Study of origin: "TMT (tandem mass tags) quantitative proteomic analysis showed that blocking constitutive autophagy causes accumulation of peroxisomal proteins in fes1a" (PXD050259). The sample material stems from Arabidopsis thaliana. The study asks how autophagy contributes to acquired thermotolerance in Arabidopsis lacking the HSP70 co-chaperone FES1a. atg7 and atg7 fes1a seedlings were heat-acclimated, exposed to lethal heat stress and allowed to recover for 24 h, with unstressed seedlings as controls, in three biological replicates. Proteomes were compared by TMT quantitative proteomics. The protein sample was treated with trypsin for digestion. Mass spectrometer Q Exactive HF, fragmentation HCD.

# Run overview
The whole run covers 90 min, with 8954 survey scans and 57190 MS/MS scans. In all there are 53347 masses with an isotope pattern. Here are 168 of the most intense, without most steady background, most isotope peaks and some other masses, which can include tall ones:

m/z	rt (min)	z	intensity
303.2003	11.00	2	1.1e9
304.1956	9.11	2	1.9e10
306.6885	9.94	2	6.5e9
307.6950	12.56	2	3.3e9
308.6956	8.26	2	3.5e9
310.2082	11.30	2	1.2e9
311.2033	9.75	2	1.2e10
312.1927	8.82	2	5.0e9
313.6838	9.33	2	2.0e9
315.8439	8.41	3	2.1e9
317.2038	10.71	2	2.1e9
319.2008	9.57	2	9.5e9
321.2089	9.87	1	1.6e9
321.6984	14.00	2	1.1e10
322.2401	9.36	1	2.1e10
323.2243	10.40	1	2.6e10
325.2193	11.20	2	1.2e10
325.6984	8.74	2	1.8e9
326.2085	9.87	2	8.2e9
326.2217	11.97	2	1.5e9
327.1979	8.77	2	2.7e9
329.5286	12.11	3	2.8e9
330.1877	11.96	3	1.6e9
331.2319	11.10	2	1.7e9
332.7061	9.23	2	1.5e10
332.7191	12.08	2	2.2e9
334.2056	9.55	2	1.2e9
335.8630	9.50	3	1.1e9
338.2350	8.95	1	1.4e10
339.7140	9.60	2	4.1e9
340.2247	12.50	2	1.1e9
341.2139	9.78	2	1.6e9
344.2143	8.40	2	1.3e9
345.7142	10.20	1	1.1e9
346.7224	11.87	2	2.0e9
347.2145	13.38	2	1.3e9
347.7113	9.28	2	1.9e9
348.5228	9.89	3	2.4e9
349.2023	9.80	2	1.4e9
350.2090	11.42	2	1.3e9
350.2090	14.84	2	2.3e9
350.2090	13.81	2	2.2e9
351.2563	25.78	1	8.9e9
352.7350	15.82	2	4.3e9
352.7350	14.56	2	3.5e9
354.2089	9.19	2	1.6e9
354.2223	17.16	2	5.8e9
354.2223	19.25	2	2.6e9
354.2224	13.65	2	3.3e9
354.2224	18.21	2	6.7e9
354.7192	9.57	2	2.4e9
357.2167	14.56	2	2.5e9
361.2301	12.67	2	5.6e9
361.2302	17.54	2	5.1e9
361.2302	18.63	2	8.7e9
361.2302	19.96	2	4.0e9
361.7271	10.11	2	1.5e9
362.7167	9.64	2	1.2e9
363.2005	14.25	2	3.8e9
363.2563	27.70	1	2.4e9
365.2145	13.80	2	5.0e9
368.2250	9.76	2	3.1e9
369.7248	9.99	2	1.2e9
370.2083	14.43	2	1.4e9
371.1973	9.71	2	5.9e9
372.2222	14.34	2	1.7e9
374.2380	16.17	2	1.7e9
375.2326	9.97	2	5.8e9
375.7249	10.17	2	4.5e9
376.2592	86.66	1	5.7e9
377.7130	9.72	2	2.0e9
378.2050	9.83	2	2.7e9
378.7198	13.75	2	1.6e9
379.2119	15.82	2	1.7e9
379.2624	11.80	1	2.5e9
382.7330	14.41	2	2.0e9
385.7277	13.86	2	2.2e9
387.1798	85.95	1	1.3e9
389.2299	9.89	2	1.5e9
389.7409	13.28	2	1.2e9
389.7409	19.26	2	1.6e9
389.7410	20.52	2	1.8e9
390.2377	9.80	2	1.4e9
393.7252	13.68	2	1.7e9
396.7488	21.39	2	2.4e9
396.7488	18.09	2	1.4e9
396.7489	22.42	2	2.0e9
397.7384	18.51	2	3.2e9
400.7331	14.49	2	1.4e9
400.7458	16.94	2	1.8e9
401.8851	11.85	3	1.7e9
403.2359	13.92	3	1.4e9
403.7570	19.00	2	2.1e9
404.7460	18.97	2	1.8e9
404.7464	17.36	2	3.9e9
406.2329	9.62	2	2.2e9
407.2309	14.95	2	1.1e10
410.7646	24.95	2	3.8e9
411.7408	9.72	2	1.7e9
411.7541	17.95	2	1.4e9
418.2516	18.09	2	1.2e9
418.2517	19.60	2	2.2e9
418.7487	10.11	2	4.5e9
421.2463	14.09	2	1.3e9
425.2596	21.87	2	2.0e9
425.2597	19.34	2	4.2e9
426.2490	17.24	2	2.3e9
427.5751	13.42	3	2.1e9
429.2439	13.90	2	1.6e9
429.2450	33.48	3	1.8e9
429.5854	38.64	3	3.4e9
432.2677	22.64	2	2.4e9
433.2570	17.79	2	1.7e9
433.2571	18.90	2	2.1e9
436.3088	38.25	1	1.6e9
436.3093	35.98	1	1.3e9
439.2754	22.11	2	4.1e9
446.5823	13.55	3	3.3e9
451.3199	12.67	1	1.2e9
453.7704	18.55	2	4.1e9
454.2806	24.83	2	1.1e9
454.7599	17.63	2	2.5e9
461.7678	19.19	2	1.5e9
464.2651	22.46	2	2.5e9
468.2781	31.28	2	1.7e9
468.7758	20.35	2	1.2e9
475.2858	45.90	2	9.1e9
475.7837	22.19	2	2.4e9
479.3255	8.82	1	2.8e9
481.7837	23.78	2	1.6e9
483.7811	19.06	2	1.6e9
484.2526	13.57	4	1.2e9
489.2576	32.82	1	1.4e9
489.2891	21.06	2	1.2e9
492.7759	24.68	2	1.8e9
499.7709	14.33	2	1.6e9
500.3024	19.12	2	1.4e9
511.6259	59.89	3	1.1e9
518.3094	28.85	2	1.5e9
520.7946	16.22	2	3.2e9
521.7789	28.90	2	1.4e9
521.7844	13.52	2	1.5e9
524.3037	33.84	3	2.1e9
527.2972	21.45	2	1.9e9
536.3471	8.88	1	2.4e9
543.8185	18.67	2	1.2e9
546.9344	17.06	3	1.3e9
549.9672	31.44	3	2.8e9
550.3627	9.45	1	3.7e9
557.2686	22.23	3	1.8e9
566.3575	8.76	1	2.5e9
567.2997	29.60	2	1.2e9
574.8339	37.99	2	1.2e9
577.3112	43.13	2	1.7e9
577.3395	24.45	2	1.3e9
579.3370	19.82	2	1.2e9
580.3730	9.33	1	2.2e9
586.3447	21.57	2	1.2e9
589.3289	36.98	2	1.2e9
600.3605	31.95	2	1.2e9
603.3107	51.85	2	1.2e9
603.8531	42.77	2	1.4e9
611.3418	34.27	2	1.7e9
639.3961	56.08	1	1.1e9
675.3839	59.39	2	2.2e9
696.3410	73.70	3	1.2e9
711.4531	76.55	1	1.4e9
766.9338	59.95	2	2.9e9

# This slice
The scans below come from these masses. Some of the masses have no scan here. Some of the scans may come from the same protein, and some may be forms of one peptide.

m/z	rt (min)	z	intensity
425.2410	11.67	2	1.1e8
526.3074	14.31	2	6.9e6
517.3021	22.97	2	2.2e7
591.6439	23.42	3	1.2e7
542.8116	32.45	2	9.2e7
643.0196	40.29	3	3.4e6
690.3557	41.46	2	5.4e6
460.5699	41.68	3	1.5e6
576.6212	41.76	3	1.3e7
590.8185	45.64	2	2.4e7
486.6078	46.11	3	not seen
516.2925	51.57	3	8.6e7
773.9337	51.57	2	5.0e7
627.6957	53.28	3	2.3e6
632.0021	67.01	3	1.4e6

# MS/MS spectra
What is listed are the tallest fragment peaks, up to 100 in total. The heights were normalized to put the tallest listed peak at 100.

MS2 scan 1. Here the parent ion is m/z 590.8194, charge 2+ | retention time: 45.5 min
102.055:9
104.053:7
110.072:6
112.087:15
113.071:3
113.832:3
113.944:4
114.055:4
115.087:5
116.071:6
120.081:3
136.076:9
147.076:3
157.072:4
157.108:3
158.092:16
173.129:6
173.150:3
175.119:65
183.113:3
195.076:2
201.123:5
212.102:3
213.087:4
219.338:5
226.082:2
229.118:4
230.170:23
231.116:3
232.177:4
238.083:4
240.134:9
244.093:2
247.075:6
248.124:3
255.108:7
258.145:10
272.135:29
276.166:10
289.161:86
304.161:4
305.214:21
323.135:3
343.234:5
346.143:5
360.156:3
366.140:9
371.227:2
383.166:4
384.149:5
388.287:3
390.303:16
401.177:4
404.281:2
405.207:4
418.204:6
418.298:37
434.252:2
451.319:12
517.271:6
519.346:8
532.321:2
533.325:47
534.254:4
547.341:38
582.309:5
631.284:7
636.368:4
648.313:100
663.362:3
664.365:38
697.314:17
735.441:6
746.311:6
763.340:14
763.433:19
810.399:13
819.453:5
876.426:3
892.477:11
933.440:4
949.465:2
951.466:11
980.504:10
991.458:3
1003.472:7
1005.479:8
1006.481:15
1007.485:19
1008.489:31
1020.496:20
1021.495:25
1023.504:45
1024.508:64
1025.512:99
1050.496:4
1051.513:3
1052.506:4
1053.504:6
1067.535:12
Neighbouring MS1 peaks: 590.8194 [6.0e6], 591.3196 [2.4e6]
ID: (tmtpro)-IDMVENR
Confidence: confident
What each peak is:
648.313 y5
289.161 y2
175.119 y1
533.325 b2
664.365 b3
418.298 b1
272.135 y2-NH3
305.214 cleaved tag
763.433 b4
158.092 y1-NH3
390.303 a1
112.087 imm(R-NH3)
763.340 y6
892.477 b5
102.055 imm(E)
104.053 imm(M)
631.284 y5-NH3
418.204 y3
517.271 y4
746.311 y6-NH3
247.075 internal-DM
735.441 a4
201.123 internal-VE-CO
346.143 internal-DMV
582.309 parent-NH3²⁺
229.118 internal-VE
636.368 a3
401.177 y3-NH3
157.108 y1-H2O
231.116 internal-MV
360.156 internal-MVE
244.093 internal-EN
226.082 internal-EN-H2O

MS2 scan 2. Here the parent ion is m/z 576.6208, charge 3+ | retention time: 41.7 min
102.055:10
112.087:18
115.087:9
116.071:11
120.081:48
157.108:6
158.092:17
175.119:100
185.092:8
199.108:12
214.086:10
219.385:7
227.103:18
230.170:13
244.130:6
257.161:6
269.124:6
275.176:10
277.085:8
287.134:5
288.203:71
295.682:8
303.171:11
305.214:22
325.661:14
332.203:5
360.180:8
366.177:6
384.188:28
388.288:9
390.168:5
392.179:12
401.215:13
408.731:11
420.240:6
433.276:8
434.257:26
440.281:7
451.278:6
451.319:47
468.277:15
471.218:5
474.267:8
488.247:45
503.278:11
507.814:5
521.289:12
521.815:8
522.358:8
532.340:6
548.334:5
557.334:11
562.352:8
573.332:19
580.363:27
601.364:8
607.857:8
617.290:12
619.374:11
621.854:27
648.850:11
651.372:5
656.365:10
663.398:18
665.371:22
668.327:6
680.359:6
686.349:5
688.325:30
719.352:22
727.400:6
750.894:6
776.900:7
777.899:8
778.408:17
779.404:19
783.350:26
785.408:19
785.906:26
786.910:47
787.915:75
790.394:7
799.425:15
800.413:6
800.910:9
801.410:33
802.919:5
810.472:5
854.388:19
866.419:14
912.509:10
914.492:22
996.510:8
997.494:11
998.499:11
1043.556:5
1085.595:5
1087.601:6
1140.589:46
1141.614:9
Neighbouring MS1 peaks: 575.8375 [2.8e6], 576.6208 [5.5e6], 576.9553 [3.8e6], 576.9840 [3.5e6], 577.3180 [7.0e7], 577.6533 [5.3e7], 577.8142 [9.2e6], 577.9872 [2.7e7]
ID: (tmtpro)-ESM(ox)DAFM(ox)EK(tmtpro)
Confidence: confident
What each peak is:
120.081 imm(F)
451.319 y1
580.363 y2
434.257 b1
783.350 b4
305.214 cleaved tag
719.352 b4-CH4SO
854.388 b5
663.398 y3-CH4SO
521.289 b2
503.278 b2-H2O
102.055 imm(E)
562.352 y2-H2O
790.394 b5-CH4SO
727.400 y3
668.327 b3
810.472 y4-CH4SO

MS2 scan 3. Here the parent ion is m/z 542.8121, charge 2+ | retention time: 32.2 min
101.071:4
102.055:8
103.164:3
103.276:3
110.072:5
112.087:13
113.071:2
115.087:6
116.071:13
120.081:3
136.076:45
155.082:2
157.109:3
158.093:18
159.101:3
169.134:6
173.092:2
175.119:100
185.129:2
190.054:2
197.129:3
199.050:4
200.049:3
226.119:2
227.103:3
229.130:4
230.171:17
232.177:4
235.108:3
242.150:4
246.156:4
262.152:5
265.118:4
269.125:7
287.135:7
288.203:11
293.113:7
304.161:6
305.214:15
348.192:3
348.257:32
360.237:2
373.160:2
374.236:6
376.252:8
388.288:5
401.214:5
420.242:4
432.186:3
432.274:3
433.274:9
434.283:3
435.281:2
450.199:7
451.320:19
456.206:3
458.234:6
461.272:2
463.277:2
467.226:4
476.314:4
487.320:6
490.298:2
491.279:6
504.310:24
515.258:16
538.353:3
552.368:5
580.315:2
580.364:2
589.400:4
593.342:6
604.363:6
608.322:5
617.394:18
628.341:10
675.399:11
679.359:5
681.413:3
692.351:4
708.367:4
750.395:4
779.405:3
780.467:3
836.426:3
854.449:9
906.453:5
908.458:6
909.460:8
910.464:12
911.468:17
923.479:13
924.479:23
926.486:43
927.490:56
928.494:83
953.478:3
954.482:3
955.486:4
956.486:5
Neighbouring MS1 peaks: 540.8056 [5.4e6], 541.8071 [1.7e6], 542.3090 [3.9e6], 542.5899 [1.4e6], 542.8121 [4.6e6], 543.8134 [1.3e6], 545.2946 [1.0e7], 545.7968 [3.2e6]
ID: (tmtpro)-AGAIYER isolated at M+1
Confidence: confident
What each peak is:
175.119 y1
136.076 imm(Y)
348.257 a1
504.310 b3
617.394 b4
158.093 y1-NH3
305.214 cleaved tag
112.087 imm(R-NH3)
433.274 b2
102.055 imm(E)
376.252 b1
450.199 y3-NH3
287.135 y2-NH3
304.161 y2
708.367 y6
242.150 internal-GAI
467.226 y3
476.314 a3
589.400 a4
157.109 y1-H2O
348.192 internal-AIY
580.315 y4

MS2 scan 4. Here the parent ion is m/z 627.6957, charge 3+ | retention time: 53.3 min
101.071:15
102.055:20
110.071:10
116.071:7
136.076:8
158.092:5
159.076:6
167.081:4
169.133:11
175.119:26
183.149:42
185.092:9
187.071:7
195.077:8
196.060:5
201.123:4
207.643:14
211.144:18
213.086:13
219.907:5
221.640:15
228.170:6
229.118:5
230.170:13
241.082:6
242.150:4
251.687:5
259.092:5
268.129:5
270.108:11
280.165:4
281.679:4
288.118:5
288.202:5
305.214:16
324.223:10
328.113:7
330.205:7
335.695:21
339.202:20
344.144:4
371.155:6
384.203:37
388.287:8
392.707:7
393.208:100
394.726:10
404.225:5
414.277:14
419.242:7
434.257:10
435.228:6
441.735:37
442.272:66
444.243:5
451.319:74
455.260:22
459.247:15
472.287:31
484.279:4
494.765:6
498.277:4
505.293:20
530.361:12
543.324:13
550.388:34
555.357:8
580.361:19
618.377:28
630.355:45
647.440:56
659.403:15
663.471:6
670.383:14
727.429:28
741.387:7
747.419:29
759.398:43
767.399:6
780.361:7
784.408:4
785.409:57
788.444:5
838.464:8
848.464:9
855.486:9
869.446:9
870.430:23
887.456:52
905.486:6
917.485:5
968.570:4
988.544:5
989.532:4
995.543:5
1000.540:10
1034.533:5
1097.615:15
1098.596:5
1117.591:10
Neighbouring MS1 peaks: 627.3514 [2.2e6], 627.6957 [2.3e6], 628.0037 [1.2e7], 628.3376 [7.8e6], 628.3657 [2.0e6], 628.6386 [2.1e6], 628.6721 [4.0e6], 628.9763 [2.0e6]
ID: (tmtpro)-EAIETGETVPVK(tmtpro)
Confidence: fairly confident
What each peak is:
451.319 y1
647.440 y3
550.388 y2
747.419 b4
618.377 b3
505.293 b2
102.055 imm(E)
305.214 cleaved tag
434.257 b1
324.223 y3²⁺
848.464 b5
905.486 b6
1034.533 b7
Another precursor seems to contribute: (tmtpro)-HIDDPLQESAPSIR, charge 3, m/z 628.01; its peaks: y1 175.119, y2 288.202, y4 472.287, y5 543.324, b2 555.357, y6 630.355, b3 670.383, y7 759.398, b4 785.409, y8 887.456, b6 995.543, y9 1000.540

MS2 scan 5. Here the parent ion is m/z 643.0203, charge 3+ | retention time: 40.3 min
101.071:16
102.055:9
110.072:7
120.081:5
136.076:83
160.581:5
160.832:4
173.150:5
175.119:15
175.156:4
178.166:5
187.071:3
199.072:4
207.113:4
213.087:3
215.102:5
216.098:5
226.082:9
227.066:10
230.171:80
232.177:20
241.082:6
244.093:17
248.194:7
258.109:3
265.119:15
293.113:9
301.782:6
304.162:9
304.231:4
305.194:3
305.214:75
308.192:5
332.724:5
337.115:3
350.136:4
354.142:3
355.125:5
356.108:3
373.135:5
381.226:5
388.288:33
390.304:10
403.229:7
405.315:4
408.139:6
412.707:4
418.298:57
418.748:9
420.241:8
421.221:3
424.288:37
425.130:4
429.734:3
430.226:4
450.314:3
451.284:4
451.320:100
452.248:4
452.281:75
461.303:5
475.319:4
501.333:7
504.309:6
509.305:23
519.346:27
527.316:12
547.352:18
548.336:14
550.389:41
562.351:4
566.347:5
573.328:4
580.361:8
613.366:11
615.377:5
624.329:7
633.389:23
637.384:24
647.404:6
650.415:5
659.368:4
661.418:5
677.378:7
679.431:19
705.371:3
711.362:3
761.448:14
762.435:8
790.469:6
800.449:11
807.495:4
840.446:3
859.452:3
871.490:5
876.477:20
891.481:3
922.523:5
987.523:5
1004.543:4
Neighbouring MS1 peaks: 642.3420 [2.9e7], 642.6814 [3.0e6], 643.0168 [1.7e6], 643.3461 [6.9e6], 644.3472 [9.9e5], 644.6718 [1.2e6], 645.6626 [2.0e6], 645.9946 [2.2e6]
ID: (tmtpro)-LTNQDQDQEVK(tmtpro) isolated at M+1
Confidence: confident
What each peak is:
451.320 y1
305.214 cleaved tag
418.298 b1
550.389 y2
519.346 b2
633.389 b3
876.477 b5
679.431 y3
101.071 imm(Q)
761.448 b4
390.304 a1
102.055 imm(E)
501.333 b2-H2O
790.469 y4-NH3
355.125 internal-DQE-H2O
373.135 internal-DQE
661.418 y3-H2O
922.523 y5
615.377 b3-H2O
1004.543 b6
807.495 y4
859.452 b5-NH3

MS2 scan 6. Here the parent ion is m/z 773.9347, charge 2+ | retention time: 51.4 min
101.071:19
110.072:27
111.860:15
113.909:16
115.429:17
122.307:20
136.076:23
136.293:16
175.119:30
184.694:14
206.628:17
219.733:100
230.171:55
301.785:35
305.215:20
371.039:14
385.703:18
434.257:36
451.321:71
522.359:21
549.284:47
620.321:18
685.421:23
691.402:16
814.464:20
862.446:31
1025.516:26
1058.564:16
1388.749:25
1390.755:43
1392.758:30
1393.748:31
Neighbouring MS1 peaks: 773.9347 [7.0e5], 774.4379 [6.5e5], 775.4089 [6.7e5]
ID: (tmtpro)-EDAIEYAK(tmtpro)
Confidence: confident
What each peak is:
451.321 y1
549.284 b2
434.257 b1
862.446 b5
1025.516 b6
685.421 y3
136.076 imm(Y)
522.359 y2
305.215 cleaved tag
814.464 y4
620.321 b3

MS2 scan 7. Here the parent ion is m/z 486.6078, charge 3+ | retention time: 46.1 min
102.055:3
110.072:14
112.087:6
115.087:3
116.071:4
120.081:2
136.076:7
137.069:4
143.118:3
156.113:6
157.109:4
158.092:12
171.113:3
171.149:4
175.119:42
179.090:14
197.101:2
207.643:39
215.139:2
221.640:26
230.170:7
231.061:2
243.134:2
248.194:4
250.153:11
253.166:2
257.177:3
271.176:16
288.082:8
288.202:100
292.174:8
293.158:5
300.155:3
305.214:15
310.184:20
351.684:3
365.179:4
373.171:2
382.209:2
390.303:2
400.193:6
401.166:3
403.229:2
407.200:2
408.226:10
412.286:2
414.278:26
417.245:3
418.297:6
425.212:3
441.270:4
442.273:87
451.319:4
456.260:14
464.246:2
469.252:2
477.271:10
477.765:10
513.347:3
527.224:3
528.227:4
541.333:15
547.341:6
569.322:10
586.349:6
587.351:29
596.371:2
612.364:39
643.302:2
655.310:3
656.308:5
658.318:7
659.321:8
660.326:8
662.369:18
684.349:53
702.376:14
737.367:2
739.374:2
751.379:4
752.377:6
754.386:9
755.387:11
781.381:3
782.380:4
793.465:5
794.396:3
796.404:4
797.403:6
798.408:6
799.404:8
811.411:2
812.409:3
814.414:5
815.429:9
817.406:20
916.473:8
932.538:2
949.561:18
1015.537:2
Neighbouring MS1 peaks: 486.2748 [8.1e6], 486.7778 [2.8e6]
ID: (tmtpro)-HVVDDGLELR isolated at M+1
Confidence: confident
What each peak is:
288.202 y2
442.273 b1
175.119 y1
587.351 y5
221.640 b1²⁺
414.278 a1
817.406 y7
271.176 b2²⁺
305.214 cleaved tag
702.376 y6
110.072 imm(H)
158.092 y1-NH3
916.473 y8
288.082 internal-DDG
112.087 imm(R-NH3)
157.109 y1-H2O
417.245 y3
171.113 internal-GL
300.155 internal-GLE
102.055 imm(E)
143.118 internal-GL-CO
513.347 a2
401.166 internal-DDGL
231.061 internal-DD
243.134 internal-LE
215.139 internal-LE-CO
1015.537 y9
464.246 b6²⁺

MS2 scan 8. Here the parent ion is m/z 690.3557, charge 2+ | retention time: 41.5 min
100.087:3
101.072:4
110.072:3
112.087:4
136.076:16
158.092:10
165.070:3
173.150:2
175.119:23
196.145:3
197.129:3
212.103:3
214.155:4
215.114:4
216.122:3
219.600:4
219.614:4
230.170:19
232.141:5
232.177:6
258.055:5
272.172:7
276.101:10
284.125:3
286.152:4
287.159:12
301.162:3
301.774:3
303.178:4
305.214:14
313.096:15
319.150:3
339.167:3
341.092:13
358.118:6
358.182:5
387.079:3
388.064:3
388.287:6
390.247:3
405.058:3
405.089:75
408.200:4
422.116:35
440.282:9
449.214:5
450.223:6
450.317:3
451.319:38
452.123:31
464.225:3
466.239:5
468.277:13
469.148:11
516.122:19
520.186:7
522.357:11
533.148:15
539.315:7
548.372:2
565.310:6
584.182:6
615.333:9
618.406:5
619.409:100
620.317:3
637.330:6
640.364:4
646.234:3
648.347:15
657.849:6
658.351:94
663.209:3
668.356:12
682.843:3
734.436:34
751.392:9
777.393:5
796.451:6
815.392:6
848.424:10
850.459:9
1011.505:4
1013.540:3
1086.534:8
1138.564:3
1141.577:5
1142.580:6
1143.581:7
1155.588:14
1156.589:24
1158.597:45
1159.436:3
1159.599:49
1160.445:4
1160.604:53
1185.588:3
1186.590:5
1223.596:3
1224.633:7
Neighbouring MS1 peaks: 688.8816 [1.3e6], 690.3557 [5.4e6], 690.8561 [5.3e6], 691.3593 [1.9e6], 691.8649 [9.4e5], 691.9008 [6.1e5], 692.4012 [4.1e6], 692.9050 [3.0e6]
ID: (tmtpro)-YAEM(ox)VYAGR
Confidence: fairly confident
What each peak is:
658.351 parent-CH4SO²⁺
175.119 y1
136.076 imm(Y)
648.347 y6-CH4SO
305.214 cleaved tag
468.277 b1
668.356 b3
848.424 y8-CH4SO
158.092 y1-NH3
751.392 b4-CH4SO
440.282 a1
850.459 b5-CH4SO
539.315 b2
815.392 b4
565.310 y5
232.141 y2
466.239 y4
449.214 y4-NH3
777.393 y7-CH4SO
286.152 y3-NH3
640.364 a3
215.114 y2-NH3
303.178 y3
112.087 imm(R-NH3)

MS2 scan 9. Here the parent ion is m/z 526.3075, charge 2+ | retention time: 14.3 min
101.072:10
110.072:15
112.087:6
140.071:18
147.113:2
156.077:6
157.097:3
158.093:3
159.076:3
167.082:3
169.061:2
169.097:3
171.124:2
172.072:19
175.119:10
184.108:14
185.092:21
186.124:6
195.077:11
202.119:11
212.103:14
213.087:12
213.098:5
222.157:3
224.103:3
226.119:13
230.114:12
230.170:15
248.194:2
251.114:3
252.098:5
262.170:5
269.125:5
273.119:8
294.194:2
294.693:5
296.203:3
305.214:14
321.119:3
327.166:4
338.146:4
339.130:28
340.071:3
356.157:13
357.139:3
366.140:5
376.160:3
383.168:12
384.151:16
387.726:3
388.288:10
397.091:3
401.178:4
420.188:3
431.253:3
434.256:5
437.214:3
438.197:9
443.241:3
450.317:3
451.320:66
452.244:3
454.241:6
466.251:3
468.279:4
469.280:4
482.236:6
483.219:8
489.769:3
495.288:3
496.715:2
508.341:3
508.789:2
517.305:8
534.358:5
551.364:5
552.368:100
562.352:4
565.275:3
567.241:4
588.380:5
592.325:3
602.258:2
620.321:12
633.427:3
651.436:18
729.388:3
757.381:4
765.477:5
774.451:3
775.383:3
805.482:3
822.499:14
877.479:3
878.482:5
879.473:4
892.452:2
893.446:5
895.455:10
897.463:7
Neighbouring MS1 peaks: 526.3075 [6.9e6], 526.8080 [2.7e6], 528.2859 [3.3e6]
ID: QTGNVTK(tmtpro)
Confidence: confident
What each peak is:
552.368 y2
451.320 y1
172.072 internal-GN
651.436 y3
384.151 b4-NH3
822.499 y5
212.103 b2-H2O
305.214 cleaved tag
230.114 b2
383.168 b4-H2O
213.087 b2-NH3
202.119 a2
101.072 a1
483.219 b5-NH3
273.119 internal-TGN
517.305 parent-H2O²⁺
482.236 b5-H2O
765.477 y4
534.358 y2-H2O
269.125 b3-H2O
401.178 b4
633.427 y3-H2O
159.076 internal-TG
805.482 y5-NH3

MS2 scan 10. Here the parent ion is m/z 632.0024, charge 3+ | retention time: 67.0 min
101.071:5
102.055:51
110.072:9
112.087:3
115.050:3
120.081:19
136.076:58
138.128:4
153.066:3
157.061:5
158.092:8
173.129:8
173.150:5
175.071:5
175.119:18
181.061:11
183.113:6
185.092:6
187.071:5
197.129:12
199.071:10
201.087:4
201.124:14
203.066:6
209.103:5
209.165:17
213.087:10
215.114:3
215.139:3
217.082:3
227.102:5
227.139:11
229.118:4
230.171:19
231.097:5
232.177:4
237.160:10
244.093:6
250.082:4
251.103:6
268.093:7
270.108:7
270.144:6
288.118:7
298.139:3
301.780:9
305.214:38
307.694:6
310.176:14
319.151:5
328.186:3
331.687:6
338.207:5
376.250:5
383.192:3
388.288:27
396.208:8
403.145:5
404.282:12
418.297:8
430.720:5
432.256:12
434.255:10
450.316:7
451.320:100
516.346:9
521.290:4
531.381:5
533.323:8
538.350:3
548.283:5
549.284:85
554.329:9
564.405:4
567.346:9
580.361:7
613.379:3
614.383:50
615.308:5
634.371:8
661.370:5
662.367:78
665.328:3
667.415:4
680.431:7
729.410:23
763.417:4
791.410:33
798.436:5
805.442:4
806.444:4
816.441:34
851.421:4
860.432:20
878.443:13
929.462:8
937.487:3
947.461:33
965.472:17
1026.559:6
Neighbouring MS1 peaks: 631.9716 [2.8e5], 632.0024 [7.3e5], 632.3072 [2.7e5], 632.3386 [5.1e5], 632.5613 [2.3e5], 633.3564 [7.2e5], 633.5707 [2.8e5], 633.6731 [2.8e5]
ID: (tmtpro)-EDIESSLSDYK(tmtpro)
Confidence: confident
What each peak is:
451.320 y1
549.284 b2
662.367 b3
136.076 imm(Y)
102.055 imm(E)
614.383 y2
305.214 cleaved tag
816.441 y4
947.461 b6-H2O
791.410 b4
729.410 y3
860.432 b5-H2O
965.472 b6
201.124 internal-SL
878.443 b5
199.071 internal-ES-H2O
434.255 b1
173.129 internal-SL-CO
634.371 a3
307.694 y2²⁺
203.066 internal-SD
183.113 internal-SL-H2O
157.061 internal-SS-H2O
798.436 y4-H2O
175.071 internal-SS
521.290 a2
763.417 a4
229.118 internal-DI
217.082 internal-ES

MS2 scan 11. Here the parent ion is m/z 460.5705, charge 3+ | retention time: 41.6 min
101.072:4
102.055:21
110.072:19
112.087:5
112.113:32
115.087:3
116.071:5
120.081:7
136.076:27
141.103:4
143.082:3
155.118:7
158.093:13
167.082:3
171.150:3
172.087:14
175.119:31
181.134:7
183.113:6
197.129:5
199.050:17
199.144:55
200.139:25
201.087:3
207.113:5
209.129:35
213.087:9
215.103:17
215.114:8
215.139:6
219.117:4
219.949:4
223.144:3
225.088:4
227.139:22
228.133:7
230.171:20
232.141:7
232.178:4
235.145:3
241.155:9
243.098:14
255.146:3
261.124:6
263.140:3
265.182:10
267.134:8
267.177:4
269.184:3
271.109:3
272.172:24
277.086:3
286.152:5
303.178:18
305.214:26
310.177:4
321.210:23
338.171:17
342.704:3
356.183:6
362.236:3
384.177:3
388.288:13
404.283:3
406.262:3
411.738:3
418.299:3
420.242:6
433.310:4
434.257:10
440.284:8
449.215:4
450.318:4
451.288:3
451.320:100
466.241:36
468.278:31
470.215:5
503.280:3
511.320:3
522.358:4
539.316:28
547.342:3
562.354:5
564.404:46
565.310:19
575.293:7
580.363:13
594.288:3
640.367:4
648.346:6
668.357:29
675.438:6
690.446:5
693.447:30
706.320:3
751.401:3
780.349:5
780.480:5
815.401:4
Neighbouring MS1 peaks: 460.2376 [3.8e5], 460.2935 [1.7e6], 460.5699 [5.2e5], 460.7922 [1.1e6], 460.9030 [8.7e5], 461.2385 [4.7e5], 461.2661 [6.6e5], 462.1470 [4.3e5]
Same neutral mass as scan 8, in a different charge state and at about the same time. Recurring here: that scan's b2, b3, b4, y1, y2, y3, y4 and y5.
ID: (tmtpro)-YAEM(ox)VYAGR
Confidence: confident
What each peak is:
466.241 y4
468.278 b1
175.119 y1
668.357 b3
539.316 b2
136.076 imm(Y)
305.214 cleaved tag
102.055 imm(E)
565.310 y5
303.178 y3
158.093 y1-NH3
440.284 a1
215.114 y2-NH3
232.141 y2
648.346 y6-CH4SO
112.087 imm(R-NH3)
286.152 y3-NH3
815.401 b4
449.215 y4-NH3
640.367 a3
511.320 a2

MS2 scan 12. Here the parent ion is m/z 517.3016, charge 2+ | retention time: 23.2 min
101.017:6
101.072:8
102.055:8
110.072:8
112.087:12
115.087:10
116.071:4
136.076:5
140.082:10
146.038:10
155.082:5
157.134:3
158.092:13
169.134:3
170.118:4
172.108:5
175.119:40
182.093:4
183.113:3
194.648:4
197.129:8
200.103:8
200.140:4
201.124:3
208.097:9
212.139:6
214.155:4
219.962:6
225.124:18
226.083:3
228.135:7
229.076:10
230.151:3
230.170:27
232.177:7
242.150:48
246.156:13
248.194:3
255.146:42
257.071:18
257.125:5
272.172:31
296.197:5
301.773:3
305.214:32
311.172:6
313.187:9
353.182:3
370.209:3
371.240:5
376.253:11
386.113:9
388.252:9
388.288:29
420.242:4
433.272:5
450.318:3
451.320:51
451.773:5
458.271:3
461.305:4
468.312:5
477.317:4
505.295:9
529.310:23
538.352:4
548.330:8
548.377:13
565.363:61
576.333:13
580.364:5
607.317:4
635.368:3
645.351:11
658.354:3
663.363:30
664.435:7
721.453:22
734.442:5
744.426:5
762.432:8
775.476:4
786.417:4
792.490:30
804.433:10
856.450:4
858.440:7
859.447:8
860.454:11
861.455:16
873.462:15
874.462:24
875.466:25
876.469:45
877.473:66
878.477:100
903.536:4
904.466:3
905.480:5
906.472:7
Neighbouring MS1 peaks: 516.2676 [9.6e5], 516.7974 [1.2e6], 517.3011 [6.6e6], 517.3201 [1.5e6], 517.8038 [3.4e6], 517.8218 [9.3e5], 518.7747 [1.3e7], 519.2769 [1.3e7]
ID: (tmtpro)-AEASVPR
Confidence: confident
What each peak is:
255.146 y2-NH3
175.119 y1
305.214 cleaved tag
272.172 y2
663.363 b4
529.310 y5
576.333 b3
158.092 y1-NH3
112.087 imm(R-NH3)
376.253 b1
645.351 b4-H2O
505.295 b2
102.055 imm(E)
762.432 b5
744.426 b5-H2O
371.240 y3
734.442 a5
658.354 y6
635.368 a4
458.271 y4

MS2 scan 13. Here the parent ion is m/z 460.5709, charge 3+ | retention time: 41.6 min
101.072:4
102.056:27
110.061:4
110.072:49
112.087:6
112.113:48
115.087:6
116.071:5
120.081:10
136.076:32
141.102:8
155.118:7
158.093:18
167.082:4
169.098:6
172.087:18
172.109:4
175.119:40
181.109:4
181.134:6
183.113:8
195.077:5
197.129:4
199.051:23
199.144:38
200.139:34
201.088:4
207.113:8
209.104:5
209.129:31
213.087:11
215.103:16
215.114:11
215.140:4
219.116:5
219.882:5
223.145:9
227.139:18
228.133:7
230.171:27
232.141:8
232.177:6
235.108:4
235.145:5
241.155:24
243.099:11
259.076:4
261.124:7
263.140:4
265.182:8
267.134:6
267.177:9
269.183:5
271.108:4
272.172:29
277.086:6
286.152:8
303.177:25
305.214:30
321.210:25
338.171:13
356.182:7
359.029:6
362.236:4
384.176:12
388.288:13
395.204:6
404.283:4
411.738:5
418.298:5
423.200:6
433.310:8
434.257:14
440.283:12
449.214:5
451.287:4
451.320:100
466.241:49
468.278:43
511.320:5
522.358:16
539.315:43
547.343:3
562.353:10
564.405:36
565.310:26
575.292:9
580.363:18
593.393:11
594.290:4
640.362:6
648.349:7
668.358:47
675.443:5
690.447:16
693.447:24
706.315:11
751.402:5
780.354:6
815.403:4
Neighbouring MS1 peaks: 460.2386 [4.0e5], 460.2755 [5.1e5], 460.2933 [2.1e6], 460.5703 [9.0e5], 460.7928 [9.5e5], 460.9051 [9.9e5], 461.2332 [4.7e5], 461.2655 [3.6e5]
The same precursor as scan 11 and at about the same time. Recurring here: that scan's b1, b2, b3, y1, y2, y3, y4 and y5.
ID: (tmtpro)-YAEM(ox)VYAGR
Confidence: confident
What each peak is:
466.241 y4
668.358 b3
468.278 b1
539.315 b2
175.119 y1
136.076 imm(Y)
305.214 cleaved tag
102.056 imm(E)
565.310 y5
303.177 y3
158.093 y1-NH3
440.283 a1
215.114 y2-NH3
232.141 y2
286.152 y3-NH3
648.349 y6-CH4SO
640.362 a3
112.087 imm(R-NH3)
511.320 a2
449.214 y4-NH3

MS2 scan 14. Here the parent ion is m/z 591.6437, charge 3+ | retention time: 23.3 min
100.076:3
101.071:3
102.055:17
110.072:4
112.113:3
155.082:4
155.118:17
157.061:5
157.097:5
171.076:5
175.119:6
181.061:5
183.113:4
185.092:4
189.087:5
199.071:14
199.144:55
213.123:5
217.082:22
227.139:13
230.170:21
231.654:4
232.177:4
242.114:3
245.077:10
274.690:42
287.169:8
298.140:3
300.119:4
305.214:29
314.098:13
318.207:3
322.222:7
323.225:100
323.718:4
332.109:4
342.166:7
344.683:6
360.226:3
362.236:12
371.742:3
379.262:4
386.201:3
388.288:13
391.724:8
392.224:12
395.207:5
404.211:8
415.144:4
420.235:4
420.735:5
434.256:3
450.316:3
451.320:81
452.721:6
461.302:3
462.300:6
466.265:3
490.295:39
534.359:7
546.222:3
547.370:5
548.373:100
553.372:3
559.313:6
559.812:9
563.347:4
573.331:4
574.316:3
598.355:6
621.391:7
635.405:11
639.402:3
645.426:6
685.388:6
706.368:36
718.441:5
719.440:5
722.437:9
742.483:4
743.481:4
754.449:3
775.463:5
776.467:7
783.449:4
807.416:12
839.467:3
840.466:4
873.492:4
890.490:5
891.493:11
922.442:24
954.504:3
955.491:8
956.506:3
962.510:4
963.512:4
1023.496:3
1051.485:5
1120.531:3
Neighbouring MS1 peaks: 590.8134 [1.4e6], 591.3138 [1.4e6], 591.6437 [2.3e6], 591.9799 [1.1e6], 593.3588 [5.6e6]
ID: (tmtpro)-GQTDTDESSPK(tmtpro)
Confidence: confident
What each peak is:
548.373 y2
451.320 y1
274.690 y2²⁺
490.295 b2
706.368 b4
305.214 cleaved tag
922.442 b6
102.055 imm(E)
314.098 internal-DTD-H2O
362.236 b1
807.416 b5
635.405 y3
722.437 y4
462.300 a2
1051.485 b7
563.347 a3
573.331 b3-H2O
332.109 internal-DTD
1023.496 a7
318.207 y3²⁺
101.071 imm(Q)
574.316 b3-NH3

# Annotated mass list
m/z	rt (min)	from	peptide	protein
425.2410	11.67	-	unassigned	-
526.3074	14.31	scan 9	QTGNVTK(tmtpro)	CAND1
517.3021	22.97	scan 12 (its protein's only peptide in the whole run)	(tmtpro)-AEASVPR	APY1 (or a close relative) (rests on one peptide)
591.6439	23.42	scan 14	(tmtpro)-GQTDTDESSPK(tmtpro)	CAND1
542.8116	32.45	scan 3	(tmtpro)-AGAIYER isolated at M+1	At4g24830
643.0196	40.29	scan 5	(tmtpro)-LTNQDQDQEVK(tmtpro) isolated at M+1	CAND1
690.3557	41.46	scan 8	(tmtpro)-YAEM(ox)VYAGR	At4g24830
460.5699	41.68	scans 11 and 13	(tmtpro)-YAEM(ox)VYAGR	At4g24830
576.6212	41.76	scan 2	(tmtpro)-ESM(ox)DAFM(ox)EK(tmtpro)	At4g24830
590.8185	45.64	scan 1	(tmtpro)-IDMVENR	At4g24830
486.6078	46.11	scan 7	(tmtpro)-HVVDDGLELR isolated at M+1	CAND1
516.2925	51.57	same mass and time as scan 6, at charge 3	(tmtpro)-EDAIEYAK(tmtpro)	At4g24830
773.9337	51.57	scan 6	(tmtpro)-EDAIEYAK(tmtpro)	At4g24830
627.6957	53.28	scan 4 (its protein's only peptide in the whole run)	(tmtpro)-EAIETGETVPVK(tmtpro)	PIN7 (rests on one peptide)
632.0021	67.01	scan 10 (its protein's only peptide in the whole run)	(tmtpro)-EDIESSLSDYK(tmtpro)	Tetratricopeptide SHNi-TPR domain-containing protein (A0A654FW96) (rests on one peptide)

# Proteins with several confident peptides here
- Scans 1, 2, 3, 6, 8, 11 and 13: 5 peptides of Argininosuccinate synthase, chloroplastic (At4g24830, Q9SZX3). These scans cover residues 173-179, 248-255, 351-357, 402-410 and 417-425 of its 494 residues.
- Scans 5, 7, 9 and 14: 4 peptides of Cullin-associated NEDD8-dissociated protein 1 (CAND1, Q8L5Y6). These scans cover residues 401-418, 569-579 and 1073-1082 of its 1219 residues.